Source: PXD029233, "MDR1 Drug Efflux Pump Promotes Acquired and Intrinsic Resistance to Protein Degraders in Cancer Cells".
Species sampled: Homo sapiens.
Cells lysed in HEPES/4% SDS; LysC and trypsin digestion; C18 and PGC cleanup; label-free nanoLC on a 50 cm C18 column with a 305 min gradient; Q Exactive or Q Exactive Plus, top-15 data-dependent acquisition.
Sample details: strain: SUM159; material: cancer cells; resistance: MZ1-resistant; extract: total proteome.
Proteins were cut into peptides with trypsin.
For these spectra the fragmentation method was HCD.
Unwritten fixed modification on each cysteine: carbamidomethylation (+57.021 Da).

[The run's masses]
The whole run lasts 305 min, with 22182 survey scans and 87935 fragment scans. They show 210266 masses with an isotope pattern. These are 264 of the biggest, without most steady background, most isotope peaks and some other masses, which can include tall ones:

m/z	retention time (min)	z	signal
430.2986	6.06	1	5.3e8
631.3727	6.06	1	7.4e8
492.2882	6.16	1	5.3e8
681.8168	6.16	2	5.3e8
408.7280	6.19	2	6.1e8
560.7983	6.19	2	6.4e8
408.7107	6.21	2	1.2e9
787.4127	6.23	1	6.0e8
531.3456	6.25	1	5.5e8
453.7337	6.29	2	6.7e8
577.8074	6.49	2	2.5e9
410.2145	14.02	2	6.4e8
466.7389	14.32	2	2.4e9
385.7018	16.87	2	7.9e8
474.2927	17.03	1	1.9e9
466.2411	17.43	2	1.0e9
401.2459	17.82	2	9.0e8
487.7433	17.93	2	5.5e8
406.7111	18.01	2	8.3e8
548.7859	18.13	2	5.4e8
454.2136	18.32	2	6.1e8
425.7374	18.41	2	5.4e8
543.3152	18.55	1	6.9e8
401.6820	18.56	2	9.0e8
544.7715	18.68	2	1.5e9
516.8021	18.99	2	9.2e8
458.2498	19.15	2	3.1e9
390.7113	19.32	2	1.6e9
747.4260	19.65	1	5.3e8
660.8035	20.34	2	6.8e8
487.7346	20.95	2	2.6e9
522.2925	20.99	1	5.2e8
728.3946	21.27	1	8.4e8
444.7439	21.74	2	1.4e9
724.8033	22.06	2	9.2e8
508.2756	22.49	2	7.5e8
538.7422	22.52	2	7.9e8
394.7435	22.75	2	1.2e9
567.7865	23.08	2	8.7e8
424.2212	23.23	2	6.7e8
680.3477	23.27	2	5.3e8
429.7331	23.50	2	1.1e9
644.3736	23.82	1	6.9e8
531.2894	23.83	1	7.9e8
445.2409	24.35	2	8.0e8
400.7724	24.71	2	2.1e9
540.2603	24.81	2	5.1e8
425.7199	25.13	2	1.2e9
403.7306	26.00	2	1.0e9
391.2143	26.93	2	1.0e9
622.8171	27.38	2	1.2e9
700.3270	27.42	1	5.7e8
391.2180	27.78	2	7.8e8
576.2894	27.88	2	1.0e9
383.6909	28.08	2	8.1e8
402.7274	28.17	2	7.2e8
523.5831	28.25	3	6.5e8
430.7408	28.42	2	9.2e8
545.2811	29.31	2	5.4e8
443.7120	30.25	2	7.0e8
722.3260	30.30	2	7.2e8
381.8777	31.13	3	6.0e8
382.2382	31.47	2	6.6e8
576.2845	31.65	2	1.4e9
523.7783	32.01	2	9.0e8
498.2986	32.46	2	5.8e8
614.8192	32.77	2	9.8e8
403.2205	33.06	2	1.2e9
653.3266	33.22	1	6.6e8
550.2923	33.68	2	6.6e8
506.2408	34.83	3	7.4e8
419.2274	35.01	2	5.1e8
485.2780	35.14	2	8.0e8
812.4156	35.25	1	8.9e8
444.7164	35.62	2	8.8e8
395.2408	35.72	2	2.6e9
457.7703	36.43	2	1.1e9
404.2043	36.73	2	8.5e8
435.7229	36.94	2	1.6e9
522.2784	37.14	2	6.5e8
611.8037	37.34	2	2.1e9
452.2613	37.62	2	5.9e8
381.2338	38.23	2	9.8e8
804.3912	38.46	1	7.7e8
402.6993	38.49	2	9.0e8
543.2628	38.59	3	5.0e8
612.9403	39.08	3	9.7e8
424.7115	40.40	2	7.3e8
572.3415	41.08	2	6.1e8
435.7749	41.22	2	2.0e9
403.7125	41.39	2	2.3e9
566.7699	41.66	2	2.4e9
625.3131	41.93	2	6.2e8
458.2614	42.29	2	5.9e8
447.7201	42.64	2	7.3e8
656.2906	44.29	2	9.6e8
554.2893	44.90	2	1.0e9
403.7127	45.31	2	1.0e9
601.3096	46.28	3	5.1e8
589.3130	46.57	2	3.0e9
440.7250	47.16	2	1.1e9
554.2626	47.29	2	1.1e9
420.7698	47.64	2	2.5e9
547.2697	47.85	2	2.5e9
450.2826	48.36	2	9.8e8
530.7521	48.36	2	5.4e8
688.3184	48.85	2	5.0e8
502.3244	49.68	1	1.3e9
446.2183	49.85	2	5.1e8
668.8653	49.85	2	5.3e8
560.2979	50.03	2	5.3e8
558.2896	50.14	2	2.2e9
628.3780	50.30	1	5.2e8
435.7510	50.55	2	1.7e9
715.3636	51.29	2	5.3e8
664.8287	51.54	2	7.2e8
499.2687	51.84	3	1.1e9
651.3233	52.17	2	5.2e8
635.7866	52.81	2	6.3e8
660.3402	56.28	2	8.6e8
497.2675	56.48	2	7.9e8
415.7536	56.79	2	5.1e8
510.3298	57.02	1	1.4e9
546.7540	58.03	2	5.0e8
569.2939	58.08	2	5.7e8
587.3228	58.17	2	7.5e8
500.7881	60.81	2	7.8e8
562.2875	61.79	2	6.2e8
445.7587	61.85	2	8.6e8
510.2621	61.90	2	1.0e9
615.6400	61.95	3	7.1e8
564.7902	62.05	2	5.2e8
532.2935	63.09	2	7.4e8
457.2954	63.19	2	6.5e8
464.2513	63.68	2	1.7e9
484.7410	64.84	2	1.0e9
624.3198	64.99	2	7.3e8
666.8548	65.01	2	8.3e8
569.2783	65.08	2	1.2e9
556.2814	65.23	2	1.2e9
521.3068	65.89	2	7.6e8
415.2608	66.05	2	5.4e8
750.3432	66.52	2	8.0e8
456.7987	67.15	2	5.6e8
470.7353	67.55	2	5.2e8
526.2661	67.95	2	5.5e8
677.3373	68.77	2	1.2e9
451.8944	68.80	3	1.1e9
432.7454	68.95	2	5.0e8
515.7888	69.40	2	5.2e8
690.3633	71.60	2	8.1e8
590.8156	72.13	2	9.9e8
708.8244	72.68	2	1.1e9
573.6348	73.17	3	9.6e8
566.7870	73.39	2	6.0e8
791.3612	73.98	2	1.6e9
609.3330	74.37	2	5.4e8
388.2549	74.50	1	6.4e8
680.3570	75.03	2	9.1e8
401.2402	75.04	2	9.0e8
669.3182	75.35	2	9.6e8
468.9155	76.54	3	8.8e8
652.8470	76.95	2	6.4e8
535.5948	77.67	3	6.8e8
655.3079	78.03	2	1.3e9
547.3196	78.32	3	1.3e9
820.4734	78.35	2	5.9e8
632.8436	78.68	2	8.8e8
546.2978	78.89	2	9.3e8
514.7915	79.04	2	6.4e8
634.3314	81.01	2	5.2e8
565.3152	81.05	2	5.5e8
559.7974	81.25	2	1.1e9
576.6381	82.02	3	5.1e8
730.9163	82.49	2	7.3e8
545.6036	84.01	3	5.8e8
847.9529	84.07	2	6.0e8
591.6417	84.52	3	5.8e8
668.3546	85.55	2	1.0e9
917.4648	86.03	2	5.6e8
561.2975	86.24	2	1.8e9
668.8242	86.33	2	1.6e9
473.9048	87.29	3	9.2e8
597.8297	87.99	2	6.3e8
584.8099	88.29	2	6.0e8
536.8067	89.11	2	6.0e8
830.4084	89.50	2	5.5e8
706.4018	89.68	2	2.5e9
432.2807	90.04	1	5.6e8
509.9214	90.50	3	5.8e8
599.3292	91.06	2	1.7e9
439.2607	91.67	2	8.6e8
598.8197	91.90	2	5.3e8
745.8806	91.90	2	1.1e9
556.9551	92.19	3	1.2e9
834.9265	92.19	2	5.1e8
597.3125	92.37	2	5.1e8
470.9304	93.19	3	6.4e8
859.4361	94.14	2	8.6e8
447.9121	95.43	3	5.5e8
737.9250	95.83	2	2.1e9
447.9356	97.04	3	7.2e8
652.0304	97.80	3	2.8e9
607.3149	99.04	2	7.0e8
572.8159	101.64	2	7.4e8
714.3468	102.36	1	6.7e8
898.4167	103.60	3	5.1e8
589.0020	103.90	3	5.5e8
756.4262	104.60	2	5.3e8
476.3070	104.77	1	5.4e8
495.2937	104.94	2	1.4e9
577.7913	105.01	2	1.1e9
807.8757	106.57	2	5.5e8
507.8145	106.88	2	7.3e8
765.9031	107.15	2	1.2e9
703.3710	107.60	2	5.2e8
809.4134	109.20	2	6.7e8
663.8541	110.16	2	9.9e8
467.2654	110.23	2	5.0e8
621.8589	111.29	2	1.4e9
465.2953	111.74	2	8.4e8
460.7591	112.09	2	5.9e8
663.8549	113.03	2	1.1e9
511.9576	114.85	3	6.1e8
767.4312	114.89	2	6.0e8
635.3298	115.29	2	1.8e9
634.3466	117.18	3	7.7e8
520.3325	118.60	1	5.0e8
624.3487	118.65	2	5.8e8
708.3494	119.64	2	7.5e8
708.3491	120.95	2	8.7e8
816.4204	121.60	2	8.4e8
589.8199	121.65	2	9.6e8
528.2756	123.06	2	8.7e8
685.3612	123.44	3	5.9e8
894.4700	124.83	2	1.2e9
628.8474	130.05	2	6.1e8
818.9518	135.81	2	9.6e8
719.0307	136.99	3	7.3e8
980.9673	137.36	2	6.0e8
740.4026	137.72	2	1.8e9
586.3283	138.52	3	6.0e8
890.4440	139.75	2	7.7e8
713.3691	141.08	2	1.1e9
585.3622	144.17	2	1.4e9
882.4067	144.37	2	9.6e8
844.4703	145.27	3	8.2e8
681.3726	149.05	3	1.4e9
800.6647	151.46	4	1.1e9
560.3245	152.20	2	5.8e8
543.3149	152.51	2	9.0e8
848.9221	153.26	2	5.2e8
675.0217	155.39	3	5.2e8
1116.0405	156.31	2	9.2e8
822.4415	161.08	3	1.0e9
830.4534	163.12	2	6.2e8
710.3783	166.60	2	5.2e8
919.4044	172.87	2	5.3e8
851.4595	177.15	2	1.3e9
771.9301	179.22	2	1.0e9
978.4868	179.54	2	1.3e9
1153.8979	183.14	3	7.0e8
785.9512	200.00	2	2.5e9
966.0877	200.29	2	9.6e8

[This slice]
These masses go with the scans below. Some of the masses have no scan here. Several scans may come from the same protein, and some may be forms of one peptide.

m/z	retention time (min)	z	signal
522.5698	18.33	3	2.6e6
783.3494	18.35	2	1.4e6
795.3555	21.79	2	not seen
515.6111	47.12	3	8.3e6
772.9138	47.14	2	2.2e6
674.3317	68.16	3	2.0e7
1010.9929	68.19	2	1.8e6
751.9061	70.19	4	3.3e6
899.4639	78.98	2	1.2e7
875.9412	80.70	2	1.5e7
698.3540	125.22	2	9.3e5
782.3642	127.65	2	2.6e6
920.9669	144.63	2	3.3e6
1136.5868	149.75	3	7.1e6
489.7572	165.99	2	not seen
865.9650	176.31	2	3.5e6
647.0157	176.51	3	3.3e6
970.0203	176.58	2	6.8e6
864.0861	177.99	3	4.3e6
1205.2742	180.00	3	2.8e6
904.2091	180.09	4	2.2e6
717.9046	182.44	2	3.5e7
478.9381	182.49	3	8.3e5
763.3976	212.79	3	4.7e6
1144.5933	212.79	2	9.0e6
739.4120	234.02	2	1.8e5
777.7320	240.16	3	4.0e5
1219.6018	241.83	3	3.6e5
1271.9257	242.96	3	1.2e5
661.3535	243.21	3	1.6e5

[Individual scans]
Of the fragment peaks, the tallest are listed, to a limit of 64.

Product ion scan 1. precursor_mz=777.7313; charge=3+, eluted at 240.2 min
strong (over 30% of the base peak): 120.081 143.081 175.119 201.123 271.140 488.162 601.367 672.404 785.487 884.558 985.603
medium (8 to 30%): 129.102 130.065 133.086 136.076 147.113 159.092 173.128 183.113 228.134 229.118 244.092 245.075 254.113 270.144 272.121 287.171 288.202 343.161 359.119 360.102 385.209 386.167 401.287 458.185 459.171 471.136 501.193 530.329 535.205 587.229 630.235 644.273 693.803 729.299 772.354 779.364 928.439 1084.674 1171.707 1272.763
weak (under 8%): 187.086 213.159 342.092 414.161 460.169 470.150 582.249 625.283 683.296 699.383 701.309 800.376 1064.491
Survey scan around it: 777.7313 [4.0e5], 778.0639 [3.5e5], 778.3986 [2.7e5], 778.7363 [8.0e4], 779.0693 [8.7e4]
ID: [Carbamyl]-VQDDEVGDGTTSVTVLAAELLR 85%; alternatively another sequence or form 15%
Identified fragments: y1 175.119, y2 288.202, y3 401.287, y4 530.329, y5 601.367, y6 672.404, y7 785.487, y8 884.558, y9 985.603, y10 1084.674, y11 1171.707, b1 143.081, b2 271.140, b3 386.167, b4 501.193, b5 630.235, b6 729.299, b2-NH3 254.113, a6 701.309, int(VT-CO) 173.128, int(VT-H2O) 183.113, int(VT) 201.123, int(VL) 213.159, int(EV) 229.118, int(QD) 244.092, int(DE) 245.075, int(DDE-H2O) 342.092, int(QDD) 359.119, int(DDE) 360.102, int(LAAE) 385.209, int(DDEV) 459.171, int(QDDE) 488.162

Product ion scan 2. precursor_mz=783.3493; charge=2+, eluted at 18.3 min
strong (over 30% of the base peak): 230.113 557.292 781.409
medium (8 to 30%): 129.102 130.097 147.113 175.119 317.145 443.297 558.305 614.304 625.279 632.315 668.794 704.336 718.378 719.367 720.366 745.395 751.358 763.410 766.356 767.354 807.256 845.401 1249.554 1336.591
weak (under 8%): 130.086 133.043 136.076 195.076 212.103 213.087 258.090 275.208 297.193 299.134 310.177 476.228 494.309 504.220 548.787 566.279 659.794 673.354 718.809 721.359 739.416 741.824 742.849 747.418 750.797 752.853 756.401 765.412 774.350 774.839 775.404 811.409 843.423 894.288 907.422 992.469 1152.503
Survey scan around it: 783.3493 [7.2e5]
ID: TQSPCFGDDDPAKK 99%
Identified fragments: y1 147.113, y2 275.208, y4 443.297, y6 673.354, y8 845.401, y9 992.469, y10 1152.503, y11 1249.554, y11++ 625.279, y12 1336.591, y12++ 668.794, b2 230.113, b3 317.145, y1-H2O 129.102, y1-NH3 130.086, y12-H2O++ 659.794, b2-H2O 212.103, b2-NH3 213.087, b3-H2O 299.134, precursor-H2O++ 774.350, precursor-NH3++ 774.839, int(PAK) 297.193, Imm-C(cam) 133.043

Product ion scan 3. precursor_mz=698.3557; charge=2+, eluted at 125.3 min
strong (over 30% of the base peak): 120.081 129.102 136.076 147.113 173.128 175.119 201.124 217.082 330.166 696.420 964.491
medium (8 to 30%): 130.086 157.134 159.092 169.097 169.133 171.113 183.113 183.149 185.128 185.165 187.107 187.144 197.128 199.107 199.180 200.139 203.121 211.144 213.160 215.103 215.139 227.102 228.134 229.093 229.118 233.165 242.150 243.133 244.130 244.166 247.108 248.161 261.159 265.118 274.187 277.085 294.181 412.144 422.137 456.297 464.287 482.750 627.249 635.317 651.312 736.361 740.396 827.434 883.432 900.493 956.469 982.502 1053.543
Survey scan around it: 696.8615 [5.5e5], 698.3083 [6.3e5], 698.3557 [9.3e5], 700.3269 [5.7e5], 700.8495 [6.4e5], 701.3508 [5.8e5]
ID: unassigned

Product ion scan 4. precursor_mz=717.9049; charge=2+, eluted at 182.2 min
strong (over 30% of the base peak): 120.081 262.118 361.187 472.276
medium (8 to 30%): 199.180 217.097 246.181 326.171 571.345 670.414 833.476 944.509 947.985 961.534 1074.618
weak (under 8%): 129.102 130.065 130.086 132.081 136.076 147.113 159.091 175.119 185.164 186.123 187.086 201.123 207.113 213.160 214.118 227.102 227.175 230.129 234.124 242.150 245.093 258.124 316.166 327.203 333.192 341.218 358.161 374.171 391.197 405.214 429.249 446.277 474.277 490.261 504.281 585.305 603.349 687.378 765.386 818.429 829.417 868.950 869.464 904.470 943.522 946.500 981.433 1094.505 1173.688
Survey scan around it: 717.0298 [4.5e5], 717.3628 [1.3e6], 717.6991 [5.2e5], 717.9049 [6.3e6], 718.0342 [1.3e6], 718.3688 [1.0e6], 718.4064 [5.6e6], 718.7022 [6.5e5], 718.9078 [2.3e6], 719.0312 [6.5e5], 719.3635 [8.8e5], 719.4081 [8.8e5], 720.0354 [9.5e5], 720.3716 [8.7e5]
ID: FNVLQYVVPEVK 99%
Identified fragments: y1 147.113, y2 246.181, y4 472.276, y5 571.345, y6 670.414, y7 833.476, y8 961.534, y9 1074.618, y10 1173.688, b2 262.118, b3 361.187, b6 765.386, y1-H2O 129.102, y1-NH3 130.086, y8-H2O 943.522, y8-NH3 944.509, b2-NH3 245.093, b5-NH3 585.305, b8-NH3 946.500, a2 234.124, a3 333.192, int(VL-CO) 185.164, int(NV-CO) 186.123, int(VL) 213.160, int(NV) 214.118, int(PE) 227.102, int(LQ) 242.150, int(VPE) 326.171, int(NVL) 327.203, int(VLQ) 341.218, int(QYV) 391.197, int(LQY) 405.214, int(VLQY) 504.281, Imm-F 120.081, Imm-Y 136.076

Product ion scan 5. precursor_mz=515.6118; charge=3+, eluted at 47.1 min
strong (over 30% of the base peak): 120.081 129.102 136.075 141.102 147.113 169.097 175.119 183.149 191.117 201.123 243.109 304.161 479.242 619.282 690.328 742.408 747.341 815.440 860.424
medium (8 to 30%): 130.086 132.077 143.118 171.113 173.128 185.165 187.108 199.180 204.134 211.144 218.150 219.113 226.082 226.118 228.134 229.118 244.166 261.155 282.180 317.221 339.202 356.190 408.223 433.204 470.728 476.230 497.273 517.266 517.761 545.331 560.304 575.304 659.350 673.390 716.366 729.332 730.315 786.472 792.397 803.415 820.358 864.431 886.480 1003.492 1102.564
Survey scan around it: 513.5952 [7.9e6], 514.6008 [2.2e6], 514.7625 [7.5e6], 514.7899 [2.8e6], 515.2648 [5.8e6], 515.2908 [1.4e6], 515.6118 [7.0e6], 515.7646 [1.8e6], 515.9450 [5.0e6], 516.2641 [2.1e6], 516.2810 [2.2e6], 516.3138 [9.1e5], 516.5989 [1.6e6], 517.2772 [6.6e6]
ID: LSNKVEAIDVEEAK 99%
Identified fragments: y1 147.113, y2 218.150, y4 476.230, y5 575.304, y6 690.328, y7 803.415, y9 1003.492, y10 1102.564, y13++ 716.366, b2 201.123, b7 742.408, y1-H2O 129.102, y1-NH3 130.086, a2 173.128
Probably co-isolated: APIQWEER [z=2] - b2 169.097, y1 175.119, b3 282.180, y2 304.161, y3 433.204, y4 619.282, y5 747.341, y6 860.424

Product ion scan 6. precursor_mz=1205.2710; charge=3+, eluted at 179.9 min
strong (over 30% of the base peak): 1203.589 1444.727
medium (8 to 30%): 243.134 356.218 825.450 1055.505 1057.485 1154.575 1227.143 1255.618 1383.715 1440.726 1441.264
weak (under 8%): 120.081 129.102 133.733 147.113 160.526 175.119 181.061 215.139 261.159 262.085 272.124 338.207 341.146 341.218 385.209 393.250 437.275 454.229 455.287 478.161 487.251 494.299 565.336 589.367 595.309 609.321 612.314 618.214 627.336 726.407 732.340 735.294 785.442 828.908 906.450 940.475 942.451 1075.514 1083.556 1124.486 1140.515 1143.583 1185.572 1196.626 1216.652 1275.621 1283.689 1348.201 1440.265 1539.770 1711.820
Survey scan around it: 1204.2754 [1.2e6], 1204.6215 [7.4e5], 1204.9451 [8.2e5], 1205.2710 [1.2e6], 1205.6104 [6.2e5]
ID: NM[Oxidation]DTSAVLAEIPAGPGREPVQTLYSQSPALELDK 90%
Identified fragments: y1 147.113, y7 785.442, y23++ 1227.143, y24++ 1283.689, y25++ 1348.201, y26++ 1383.715, y27++ 1440.265, b2 262.085, b4 478.161, b7 735.294, y1-H2O 129.102, b6-H2O 618.214, b24-NH3++ 1255.618

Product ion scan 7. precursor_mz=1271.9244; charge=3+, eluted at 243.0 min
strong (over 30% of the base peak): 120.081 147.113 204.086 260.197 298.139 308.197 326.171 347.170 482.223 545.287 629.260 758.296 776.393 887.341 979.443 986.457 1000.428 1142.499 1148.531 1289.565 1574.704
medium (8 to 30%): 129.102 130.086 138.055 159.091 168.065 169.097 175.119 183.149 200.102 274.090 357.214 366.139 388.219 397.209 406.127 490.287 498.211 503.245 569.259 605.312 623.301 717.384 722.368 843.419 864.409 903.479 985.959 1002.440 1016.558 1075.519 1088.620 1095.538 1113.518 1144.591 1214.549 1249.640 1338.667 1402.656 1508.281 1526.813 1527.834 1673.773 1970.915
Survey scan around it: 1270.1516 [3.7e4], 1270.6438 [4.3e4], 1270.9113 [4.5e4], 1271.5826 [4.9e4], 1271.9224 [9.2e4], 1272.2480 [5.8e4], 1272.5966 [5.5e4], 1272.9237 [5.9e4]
ID: QGLEAMEEILTSSEPLDPAEVGDLFYDCVDTEIK 90%
Identified fragments: y1 147.113, y2 260.197, y4 490.287, y5 605.312, y7 864.409, y8 979.443, y9 1142.499, y10 1289.565, y11 1402.656, y13 1574.704, y14 1673.773, y17 1970.915, y17++ 985.959, y20++ 1148.531, y1-H2O 129.102, y1-NH3 130.086, b5-NH3 482.223, int(PAE) 298.139, int(PLD) 326.171, int(LDPA) 397.209, int(PAEVGD) 569.259, int(PLDPAE) 623.301, Imm-F 120.081, y17++ isotope 986.457

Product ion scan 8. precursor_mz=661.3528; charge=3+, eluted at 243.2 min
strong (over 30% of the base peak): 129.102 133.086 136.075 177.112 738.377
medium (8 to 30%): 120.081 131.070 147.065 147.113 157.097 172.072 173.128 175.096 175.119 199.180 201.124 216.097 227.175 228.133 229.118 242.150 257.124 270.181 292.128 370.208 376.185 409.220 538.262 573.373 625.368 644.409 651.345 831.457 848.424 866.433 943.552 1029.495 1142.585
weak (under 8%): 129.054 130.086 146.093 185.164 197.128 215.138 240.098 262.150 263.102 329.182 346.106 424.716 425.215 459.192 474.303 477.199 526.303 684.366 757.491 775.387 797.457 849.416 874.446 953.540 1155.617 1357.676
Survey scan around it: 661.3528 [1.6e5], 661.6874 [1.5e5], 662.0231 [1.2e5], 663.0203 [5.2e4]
ID: [Carbamyl]-LLQQVSQIYQSIEFSR 85%; alternatively another sequence or form 15%
Identified fragments: y1 175.119, y2 262.150, y3 409.220, y4 538.262, y5 651.345, y6 738.377, y7 866.433, y8 1029.495, y9 1142.585, y11 1357.676, b1 157.097, b2 270.181, b4 526.303, b5 625.368, b8 953.540, y7-H2O 848.424, y7-NH3 849.416, y7-H2O++ 424.716, a1 129.102, int(SI-CO) 173.128, int(SI) 201.124, int(SQ) 216.097, int(QV) 228.133, int(LQ) 242.150, int(QQ) 257.124, int(YQ) 292.128, int(SQI) 329.182, int(LQQ) 370.208, Imm-F 120.081, Imm-Y 136.075, y7-H2O++ isotope 425.215

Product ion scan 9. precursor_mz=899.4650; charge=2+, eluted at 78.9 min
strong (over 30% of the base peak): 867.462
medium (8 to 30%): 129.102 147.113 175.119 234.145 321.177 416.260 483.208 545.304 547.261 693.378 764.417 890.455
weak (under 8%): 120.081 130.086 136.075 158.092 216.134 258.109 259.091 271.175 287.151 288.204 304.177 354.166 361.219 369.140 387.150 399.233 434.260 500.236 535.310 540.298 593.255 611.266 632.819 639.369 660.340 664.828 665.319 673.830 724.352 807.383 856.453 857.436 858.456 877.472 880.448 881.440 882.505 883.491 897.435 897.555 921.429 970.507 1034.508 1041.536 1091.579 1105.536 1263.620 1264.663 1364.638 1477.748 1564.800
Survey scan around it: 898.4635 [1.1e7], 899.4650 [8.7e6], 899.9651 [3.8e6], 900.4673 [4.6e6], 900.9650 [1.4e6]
ID: FRQDLM[Oxidation]NIAGTTLSSK 99%
Identified fragments: y1 147.113, y2 234.145, y3 321.177, y4 434.260, y5 535.310, y7 693.378, y8 764.417, b2 304.177, b4 547.261, b5 660.340, b6 807.383, b7 921.429, b8 1034.508, b9 1105.536, b11 1263.620, b13 1477.748, y1-H2O 129.102, y1-NH3 130.086, y2-H2O 216.134, b2-NH3 287.151, b8-CH4SO 970.507, b12-H2O++ 673.830, precursor-CH4SO++ 867.462, precursor-H2O++ 890.455, Imm-F 120.081

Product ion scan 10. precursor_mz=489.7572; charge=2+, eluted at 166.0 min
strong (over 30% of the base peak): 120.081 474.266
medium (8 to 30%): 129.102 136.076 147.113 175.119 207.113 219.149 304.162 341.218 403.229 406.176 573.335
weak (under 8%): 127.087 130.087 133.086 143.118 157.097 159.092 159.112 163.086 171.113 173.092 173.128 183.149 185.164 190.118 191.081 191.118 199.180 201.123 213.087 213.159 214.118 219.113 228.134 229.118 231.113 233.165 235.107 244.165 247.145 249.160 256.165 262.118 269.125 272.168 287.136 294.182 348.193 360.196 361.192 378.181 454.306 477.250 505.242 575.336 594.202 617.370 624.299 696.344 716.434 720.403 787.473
ID: [Gln->pyro-Glu]-QFFVAVER 99%
Identified fragments: y1 175.119, y2 304.162, y3 403.229, y4 474.266, y5 573.335, y6 720.403, b3 406.176, b4 505.242, y2-NH3 287.136, a2 231.113, a3 378.181, a4 477.250, int(VA-CO) 143.118, int(VA) 171.113, int(VE-CO) 201.123, int(FV-CO) 219.149, int(VE) 229.118, int(FV) 247.145, Imm-F 120.081

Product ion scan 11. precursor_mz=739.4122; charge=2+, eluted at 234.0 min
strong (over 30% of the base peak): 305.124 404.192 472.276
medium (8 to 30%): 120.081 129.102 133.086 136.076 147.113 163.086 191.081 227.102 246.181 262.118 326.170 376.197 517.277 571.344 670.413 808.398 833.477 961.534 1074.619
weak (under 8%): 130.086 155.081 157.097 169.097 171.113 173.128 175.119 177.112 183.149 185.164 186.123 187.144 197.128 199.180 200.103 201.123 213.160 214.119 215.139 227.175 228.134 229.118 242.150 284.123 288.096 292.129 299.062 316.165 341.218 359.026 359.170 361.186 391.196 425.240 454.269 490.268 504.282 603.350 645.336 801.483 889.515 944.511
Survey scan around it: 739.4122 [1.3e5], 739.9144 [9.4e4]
Against scan 4, the neutral mass is about 43.01 Da heavier. Recurring here: scan 4's y1, y2, y4, y5, y6, y7, y8 and y9. Shifted by that mass: scan 4's b2 to 305.124, b3 to 404.192, b6 to 808.398.
ID: [Carbamyl]-FNVLQYVVPEVK 90%
Identified fragments: y1 147.113, y2 246.181, y4 472.276, y5 571.344, y6 670.413, y7 833.477, y8 961.534, y9 1074.619, b1 191.081, b2 305.124, b3 404.192, b4 517.277, b5 645.336, b6 808.398, y1-H2O 129.102, y1-NH3 130.086, y4-H2O 454.269, y8-NH3 944.511, b2-NH3 288.096, a1 163.086, a3 376.197, int(VL-CO) 185.164, int(NV-CO) 186.123, int(VP) 197.128, int(EV-CO) 201.123, int(VL) 213.160, int(NV) 214.119, int(PE) 227.102, int(EV) 229.118, int(LQ) 242.150, int(QY) 292.129, int(VPE) 326.170, int(VLQ) 341.218, int(QYV) 391.196, int(VVPE) 425.240, int(QYVV) 490.268, int(VLQY) 504.282, Imm-F 120.081, Imm-Y 136.076

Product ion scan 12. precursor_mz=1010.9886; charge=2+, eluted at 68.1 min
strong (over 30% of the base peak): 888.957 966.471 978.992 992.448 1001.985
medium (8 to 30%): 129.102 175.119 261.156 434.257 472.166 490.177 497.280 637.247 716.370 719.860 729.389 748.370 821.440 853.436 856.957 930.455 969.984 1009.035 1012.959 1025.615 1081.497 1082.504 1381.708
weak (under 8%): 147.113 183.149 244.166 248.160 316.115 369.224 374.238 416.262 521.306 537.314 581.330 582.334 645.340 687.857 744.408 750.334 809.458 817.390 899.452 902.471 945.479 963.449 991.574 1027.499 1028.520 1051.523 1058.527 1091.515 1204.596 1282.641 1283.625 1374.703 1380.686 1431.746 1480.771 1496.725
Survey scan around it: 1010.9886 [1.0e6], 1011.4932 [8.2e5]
ID: EDAPIGPHLQSM[Oxidation]PSEQIR 99%
Identified fragments: y1 175.119, y3 416.262, y6 729.389, y8 963.449, y9 1091.515, y10 1204.596, y12++ 719.860, y13++ 748.370, y15++ 853.436, y16++ 888.957, b3 316.115, b8 817.390, b10 1058.527, y12-CH4SO++ 687.857, y13-CH4SO++ 716.370, y15-CH4SO++ 821.440, y16-CH4SO++ 856.957, precursor-CH4SO++ 978.992, precursor-H2O++ 1001.985

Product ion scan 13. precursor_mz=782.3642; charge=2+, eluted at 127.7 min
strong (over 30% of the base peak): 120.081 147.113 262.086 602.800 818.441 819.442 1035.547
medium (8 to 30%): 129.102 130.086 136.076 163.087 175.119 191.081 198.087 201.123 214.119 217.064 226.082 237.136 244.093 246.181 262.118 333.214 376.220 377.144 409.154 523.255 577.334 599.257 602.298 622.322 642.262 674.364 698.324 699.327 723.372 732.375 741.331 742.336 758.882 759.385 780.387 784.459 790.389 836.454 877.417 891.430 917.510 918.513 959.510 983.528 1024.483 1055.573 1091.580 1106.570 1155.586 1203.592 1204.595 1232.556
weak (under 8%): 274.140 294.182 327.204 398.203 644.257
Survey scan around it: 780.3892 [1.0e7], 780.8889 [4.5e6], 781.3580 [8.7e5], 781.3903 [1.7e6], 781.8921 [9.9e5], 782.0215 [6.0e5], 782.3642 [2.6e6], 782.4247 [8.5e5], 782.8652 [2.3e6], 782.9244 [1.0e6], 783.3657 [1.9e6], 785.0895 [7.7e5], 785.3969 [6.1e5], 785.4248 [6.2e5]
ID: M[Oxidation]NFGDFLTVM[Oxidation]TQK 99%
Identified fragments: y1 147.113, y3 376.220, y4 523.255, y5 622.322, y6 723.372, y7 836.454, y8 983.528, y10 1155.586, b2 262.086, b3 409.154, y1-H2O 129.102, y1-NH3 130.086, y7-H2O 818.441, y10-CH4SO 1091.580, b2-CH4SO 198.087, Imm-F 120.081

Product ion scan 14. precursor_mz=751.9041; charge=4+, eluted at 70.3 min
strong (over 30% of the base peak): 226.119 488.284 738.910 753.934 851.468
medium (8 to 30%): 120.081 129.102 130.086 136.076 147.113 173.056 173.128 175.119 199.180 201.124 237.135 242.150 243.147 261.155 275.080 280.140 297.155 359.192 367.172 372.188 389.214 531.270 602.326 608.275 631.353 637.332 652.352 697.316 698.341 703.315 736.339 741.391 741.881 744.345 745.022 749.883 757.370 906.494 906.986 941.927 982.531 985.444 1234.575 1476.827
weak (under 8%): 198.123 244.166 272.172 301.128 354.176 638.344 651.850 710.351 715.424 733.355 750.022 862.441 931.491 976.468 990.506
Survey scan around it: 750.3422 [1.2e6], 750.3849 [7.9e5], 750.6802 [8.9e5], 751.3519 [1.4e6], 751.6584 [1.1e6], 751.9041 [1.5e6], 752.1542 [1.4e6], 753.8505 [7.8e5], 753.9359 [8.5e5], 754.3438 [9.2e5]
ID: NKEPPAPAQQLQPQPVAVQGPEPARVEK with an M+1 precursor 80%; alternatively NKEPPAPAQQLQ[Deamidated]PQPVAVQGPEPARVEK 5%; alternatively another sequence or form 15%
Identified fragments (top candidate): y1 147.113, y9 982.531, y14 1476.827, y14++ 738.910, y16++ 851.468, b2 243.147, b3 372.188, b6 637.332, b10++ 531.270, b12++ 651.850, y1-H2O 129.102, y1-NH3 130.086, y17-H2O++ 906.494, y17-NH3++ 906.986, b2-NH3 226.119, b3-H2O 354.176, int(PAQ) 297.155, b12++ isotope 652.352

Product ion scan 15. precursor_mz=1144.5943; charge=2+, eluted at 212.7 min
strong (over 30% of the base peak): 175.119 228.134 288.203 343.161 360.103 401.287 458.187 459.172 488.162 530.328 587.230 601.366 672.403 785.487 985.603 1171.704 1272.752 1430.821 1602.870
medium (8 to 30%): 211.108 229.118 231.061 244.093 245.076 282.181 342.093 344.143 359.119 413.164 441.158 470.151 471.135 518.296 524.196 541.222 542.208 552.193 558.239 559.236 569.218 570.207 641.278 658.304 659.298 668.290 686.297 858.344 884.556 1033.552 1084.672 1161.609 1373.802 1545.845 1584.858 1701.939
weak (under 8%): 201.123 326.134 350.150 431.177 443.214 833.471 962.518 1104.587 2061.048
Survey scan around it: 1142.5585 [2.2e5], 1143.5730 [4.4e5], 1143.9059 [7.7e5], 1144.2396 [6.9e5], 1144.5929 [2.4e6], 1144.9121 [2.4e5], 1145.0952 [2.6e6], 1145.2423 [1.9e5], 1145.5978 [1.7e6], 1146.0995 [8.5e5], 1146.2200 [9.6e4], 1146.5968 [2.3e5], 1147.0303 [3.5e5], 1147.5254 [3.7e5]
Against scan 1, the neutral mass is about 43.00 Da lighter. Recurring here: that scan's y4, y5, y6, y7, y8, y9, y10 and y11. Moved by the same mass: that scan's b2 to 228.134, b3 to 343.161, b4 to 458.187, b5 to 587.230, b6 to 686.297.
ID: VQDDEVGDGTTSVTVLAAELLR 90%
Identified fragments: y1 175.119, y2 288.203, y3 401.287, y4 530.328, y5 601.366, y6 672.403, y7 785.487, y8 884.556, y9 985.603, y10 1084.672, y11 1171.704, y12 1272.752, y13 1373.802, y14 1430.821, y15 1545.845, y16 1602.870, y17 1701.939, y20 2061.048, b2 228.134, b3 343.161, b4 458.187, b5 587.230, b6 686.297, b8 858.344, y16-H2O 1584.858, b2-NH3 211.108, b3-NH3 326.134, b4-NH3 441.158, b5-H2O 569.218, b5-NH3 570.207, b6-H2O 668.290, a5 559.236, a6 658.304, int(VT) 201.123, int(EV) 229.118, int(DD) 231.061, int(QD) 244.093, int(DE) 245.076, int(DDE-H2O) 342.093, int(DEV) 344.143, int(QDD) 359.119, int(DDE) 360.103, int(DDEV) 459.172, int(QDDE) 488.162
Probably co-isolated: YWSQQIEESTTVVTTQSAEVGAAETTLTELR [z=3] - b2 350.150, y4 518.296, y7 833.471, y8 962.518, y9 1033.552, y10 1104.587, y11 1161.609

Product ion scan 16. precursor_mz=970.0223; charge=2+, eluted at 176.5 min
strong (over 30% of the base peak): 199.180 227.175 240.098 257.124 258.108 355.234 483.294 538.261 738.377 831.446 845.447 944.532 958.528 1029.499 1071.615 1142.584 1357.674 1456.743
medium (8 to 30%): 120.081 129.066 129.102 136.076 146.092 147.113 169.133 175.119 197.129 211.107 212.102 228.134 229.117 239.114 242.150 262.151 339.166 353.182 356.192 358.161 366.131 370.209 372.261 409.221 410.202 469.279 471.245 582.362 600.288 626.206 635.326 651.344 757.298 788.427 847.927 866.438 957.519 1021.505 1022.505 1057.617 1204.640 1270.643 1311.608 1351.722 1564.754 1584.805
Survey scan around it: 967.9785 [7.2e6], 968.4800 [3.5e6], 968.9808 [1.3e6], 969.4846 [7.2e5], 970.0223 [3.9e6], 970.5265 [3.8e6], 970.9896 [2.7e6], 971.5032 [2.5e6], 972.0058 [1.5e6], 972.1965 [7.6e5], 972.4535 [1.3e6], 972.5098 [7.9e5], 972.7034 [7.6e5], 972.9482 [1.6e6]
Relative to scan 8, this peptide measures about 43.01 Da lighter. The peaks in common include scan 8's y3, y4, y5, y6, y7, y8, y9 and y11. Shifted by that mass: that scan's b2 to 227.175, b4 to 483.294, b5 to 582.362.
ID: LLQQVSQIYQSIEFSR 99%
Identified fragments: y1 175.119, y2 262.151, y3 409.221, y4 538.261, y5 651.344, y6 738.377, y7 866.438, y8 1029.499, y9 1142.584, y10 1270.643, y11 1357.674, y12 1456.743, y13 1584.805, b2 227.175, b3 355.234, b4 483.294, b5 582.362, y14-H2O++ 847.927, a2 199.180, int(QV) 228.134, int(LQ) 242.150, int(QQ) 257.124, int(QQV) 356.192, int(LQQ) 370.209, int(LQQV) 469.279, Imm-F 120.081, Imm-Y 136.076

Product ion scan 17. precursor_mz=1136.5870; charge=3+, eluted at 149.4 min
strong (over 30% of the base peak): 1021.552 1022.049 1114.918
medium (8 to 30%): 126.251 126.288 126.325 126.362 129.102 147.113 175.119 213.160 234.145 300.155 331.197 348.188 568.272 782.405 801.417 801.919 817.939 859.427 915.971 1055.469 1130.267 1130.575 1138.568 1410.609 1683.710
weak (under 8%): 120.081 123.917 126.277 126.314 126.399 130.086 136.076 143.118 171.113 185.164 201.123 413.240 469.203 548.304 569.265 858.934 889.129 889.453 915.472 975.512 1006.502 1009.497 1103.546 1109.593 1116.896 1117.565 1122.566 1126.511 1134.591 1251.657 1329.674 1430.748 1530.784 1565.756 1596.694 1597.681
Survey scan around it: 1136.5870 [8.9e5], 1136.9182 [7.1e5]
ID: GIEILTDM[Oxidation]SRPVELSDRETLLN[Deamidated]SATTSLNSK 20%; alternatively GIEILTDM[Oxidation]SRPVELSDRETLLNSATTSLNSK with an M+1 precursor 15%; alternatively another sequence or form 65%
Identified fragments (top candidate): y1 147.113, y2 234.145, y3 348.188, y5 548.304, y30+++ 1117.565, b2 171.113, b3 300.155, b4 413.240, b24++ 1329.674, b28++ 1530.784, y1-H2O 129.102, y1-NH3 130.086, a2 143.118, precursor-H2O+++ 1130.575

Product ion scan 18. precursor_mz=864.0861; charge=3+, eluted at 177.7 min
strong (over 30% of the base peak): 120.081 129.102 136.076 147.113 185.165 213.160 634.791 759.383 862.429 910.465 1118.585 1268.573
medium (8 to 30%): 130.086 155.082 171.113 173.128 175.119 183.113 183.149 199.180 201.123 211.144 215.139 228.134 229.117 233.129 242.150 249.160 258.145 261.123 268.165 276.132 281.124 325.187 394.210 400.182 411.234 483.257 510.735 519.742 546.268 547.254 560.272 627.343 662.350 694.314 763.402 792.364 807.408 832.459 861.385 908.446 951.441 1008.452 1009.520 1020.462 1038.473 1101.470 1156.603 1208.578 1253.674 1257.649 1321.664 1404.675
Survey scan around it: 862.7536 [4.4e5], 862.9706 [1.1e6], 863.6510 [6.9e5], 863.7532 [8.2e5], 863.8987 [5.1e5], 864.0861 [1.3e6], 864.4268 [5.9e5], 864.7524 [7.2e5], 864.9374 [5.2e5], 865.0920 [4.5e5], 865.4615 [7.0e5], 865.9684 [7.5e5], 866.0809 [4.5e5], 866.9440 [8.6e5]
ID: no confident match
Some peaks fit a peptide that may have been co-isolated: SIGPLTFVFTGTGNVSK [z=2] - y1 147.113, b2 201.123, b3 258.145, y7 662.350, y9 910.465, y11 1156.603, y12 1257.649

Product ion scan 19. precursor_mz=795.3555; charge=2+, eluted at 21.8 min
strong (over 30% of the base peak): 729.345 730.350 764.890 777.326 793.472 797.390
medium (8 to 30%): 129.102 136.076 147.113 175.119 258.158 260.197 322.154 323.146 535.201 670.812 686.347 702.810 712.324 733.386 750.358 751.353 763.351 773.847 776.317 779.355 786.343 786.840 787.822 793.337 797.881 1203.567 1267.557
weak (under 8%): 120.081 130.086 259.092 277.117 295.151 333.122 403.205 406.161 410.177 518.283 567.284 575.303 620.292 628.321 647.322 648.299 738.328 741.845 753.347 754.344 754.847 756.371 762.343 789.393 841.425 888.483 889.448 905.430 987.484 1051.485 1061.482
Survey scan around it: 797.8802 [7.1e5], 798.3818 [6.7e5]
ID: [Carbamyl]-AAHSEGNTTAGLDM[Oxidation]R 55%; alternatively another sequence or form 45%
Identified fragments: y1 175.119, y2 322.154, y10 1051.485, y12 1267.557, y13++ 702.810, y14++ 738.328, b3 323.146, b4 410.177, y2-CH4SO 258.158, y7-NH3 762.343, y10-CH4SO 987.484, y13-CH4SO++ 670.812, a3 295.151, precursor-CH4SO++ 763.351, precursor-H2O++ 786.343, precursor-NH3++ 786.840

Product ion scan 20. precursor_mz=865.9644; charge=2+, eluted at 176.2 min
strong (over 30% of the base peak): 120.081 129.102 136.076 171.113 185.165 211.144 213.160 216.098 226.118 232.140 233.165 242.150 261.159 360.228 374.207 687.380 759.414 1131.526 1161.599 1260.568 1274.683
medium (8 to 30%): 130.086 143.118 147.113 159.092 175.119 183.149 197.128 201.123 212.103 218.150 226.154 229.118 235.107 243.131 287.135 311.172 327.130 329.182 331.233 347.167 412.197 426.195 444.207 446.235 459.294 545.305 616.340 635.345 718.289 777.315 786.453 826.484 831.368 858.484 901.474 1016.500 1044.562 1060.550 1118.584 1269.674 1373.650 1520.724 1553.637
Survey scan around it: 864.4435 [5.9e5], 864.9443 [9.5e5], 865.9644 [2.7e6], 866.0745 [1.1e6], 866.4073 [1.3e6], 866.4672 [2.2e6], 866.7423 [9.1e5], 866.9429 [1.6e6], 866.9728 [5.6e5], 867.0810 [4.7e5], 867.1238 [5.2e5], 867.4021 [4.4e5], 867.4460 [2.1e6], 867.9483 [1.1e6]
ID: none found

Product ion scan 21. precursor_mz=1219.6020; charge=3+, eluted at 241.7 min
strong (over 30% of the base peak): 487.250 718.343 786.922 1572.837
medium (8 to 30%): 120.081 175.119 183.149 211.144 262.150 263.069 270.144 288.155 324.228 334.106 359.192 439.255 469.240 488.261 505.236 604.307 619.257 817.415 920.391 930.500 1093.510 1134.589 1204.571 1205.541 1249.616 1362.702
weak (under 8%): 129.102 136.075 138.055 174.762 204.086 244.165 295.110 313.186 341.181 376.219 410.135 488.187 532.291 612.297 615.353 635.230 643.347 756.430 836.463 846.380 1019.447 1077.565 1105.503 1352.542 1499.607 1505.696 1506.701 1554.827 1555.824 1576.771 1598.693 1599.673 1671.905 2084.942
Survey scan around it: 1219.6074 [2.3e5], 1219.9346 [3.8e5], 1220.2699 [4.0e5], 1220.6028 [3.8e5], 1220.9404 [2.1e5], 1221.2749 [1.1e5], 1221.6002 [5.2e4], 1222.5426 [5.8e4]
ID: SSLAQPQMM[Dioxidation]VVSDVADM[Oxidation]FVPLLDGFLVNVNESR 45%; alternatively SSLAQPQM[Dioxidation]MVVSDVADM[Oxidation]FVPLLDGFLVNVNESR 40%
The site of the modification is ambiguous.
Identified fragments (top candidate): y1 175.119, y2 262.150, y4 505.236, y5 604.307, y6 718.343, y7 817.415, y8 930.500, y9 1077.565, y10 1134.589, y11 1249.616, y12 1362.702, y14 1572.837, y14++ 786.922, y15 1671.905, y15++ 836.463, b3 288.155, b4 359.192, b5 487.250, b10 1105.503, b11 1204.571, b14 1505.696, b19 2084.942, y14-H2O 1554.827, y28-H2O++ 1576.771, b3-H2O 270.144, b4-H2O 341.181, b5-H2O 469.240, int(PL-CO) 183.149, int(PL) 211.144, int(DM[Oxidation]) 263.069, int(M[Oxidation]F) 295.110, int(LAQ) 313.186, int(PLL) 324.228, int(ADM[Oxidation]) 334.106, int(DM[Oxidation]F) 410.135, int(PLLD) 439.255, int(PQMM[Dioxidation]V) 619.257, int(PLLDGF) 643.347, Imm-F 120.081, b14 isotope 1506.701, y14-H2O isotope 1555.824

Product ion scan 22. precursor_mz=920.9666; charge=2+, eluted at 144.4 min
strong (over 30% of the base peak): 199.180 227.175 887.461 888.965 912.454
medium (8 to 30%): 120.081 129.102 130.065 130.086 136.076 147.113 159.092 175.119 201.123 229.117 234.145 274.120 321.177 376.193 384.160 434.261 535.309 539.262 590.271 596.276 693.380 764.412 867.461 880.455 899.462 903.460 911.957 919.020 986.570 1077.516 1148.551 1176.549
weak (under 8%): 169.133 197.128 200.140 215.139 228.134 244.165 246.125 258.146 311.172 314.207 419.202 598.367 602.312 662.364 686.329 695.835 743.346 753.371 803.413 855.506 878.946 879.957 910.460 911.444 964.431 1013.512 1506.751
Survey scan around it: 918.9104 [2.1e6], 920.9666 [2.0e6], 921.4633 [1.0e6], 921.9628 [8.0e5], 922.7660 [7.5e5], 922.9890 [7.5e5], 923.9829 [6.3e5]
Compared with scan 9, the neutral mass is about 43.00 Da heavier. Shared peaks include scan 9's y1, y2, y3, y4, y5, y7 and y8. Shifted by that mass: scan 9's b4 to 590.271, b7 to 964.431, b8 to 1077.516, b9 to 1148.551.
ID: [Carbamyl]-FRQDLM[Oxidation]NIAGTTLSSK 75%; alternatively another sequence or form 25%
Identified fragments: y1 147.113, y2 234.145, y3 321.177, y4 434.261, y5 535.309, y7 693.380, y8 764.412, b4 590.271, b7 964.431, b8 1077.516, b8++ 539.262, b9 1148.551, y1-H2O 129.102, y1-NH3 130.086, b5-NH3 686.329, b8-CH4SO 1013.512, precursor-CH4SO++ 888.965, precursor-H2O++ 911.957, precursor-NH3++ 912.454, Imm-F 120.081

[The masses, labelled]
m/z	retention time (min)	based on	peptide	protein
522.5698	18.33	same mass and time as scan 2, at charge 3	TQSPCFGDDDPAKK	SCRN1
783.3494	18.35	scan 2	TQSPCFGDDDPAKK	SCRN1
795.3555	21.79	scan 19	[Carbamyl]-AAHSEGNTTAGLDM[Oxidation]R (uncertain)	CCT2, if the peptide is right
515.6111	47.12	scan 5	LSNKVEAIDVEEAK	MCM4
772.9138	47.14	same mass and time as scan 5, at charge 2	LSNKVEAIDVEEAK	MCM4
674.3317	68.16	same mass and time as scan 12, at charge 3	EDAPIGPHLQSM[Oxidation]PSEQIR	EIF3A
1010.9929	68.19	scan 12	EDAPIGPHLQSM[Oxidation]PSEQIR	EIF3A
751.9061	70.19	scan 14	NKEPPAPAQQLQPQPVAVQGPEPARVEK with an M+1 precursor (modification uncertain)	TMEM165
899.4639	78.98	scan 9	FRQDLM[Oxidation]NIAGTTLSSK	CCT2
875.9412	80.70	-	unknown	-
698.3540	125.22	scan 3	unknown	-
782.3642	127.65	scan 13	M[Oxidation]NFGDFLTVM[Oxidation]TQK	CETN2
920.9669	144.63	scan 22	[Carbamyl]-FRQDLM[Oxidation]NIAGTTLSSK (uncertain)	CCT2, if the peptide is right
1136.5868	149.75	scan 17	GIEILTDM[Oxidation]SRPVELSDRETLLN[Deamidated]SATTSLNSK (only a guess)	CCT4, if the peptide is right
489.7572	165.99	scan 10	[Gln->pyro-Glu]-QFFVAVER	EIF4A3
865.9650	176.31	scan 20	unknown	-
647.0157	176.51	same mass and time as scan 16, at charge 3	LLQQVSQIYQSIEFSR	EIF3A
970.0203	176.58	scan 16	LLQQVSQIYQSIEFSR	EIF3A
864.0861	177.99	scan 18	unknown	-
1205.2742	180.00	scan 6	NM[Oxidation]DTSAVLAEIPAGPGREPVQTLYSQSPALELDK	NRBP1
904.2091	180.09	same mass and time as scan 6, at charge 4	NM[Oxidation]DTSAVLAEIPAGPGREPVQTLYSQSPALELDK	NRBP1
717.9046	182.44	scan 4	FNVLQYVVPEVK	EIF3A
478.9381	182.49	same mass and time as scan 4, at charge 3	FNVLQYVVPEVK	EIF3A
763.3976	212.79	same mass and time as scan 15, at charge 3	VQDDEVGDGTTSVTVLAAELLR	CCT2
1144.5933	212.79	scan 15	VQDDEVGDGTTSVTVLAAELLR	CCT2
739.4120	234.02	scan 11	[Carbamyl]-FNVLQYVVPEVK	EIF3A
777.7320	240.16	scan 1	[Carbamyl]-VQDDEVGDGTTSVTVLAAELLR	CCT2
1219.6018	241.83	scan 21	SSLAQPQMM[Dioxidation]VVSDVADM[Oxidation]FVPLLDGFLVNVNESR (site uncertain)	SEC24C
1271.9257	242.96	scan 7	QGLEAMEEILTSSEPLDPAEVGDLFYDCVDTEIK	SCRN1
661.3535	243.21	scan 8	[Carbamyl]-LLQQVSQIYQSIEFSR	EIF3A

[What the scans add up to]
- Scans 1, 9 and 15: 2 peptides of T-complex protein 1 subunit beta (CCT2, P78371). These scans cover residues 90-111 and 155-170 of its 535 residues. Scans 19 and 22 may belong here too.
- Scans 2 and 7: 2 peptides of Secernin-1 (SCRN1, Q12765). These scans cover residues 320-333 and 378-411 of its 414 residues.
- Scans 4, 8, 11, 12 and 16: 3 peptides of Eukaryotic translation initiation factor 3 subunit A (EIF3A, Q14152). These scans cover residues 377-388, 439-454 and 503-520 of its 1382 residues.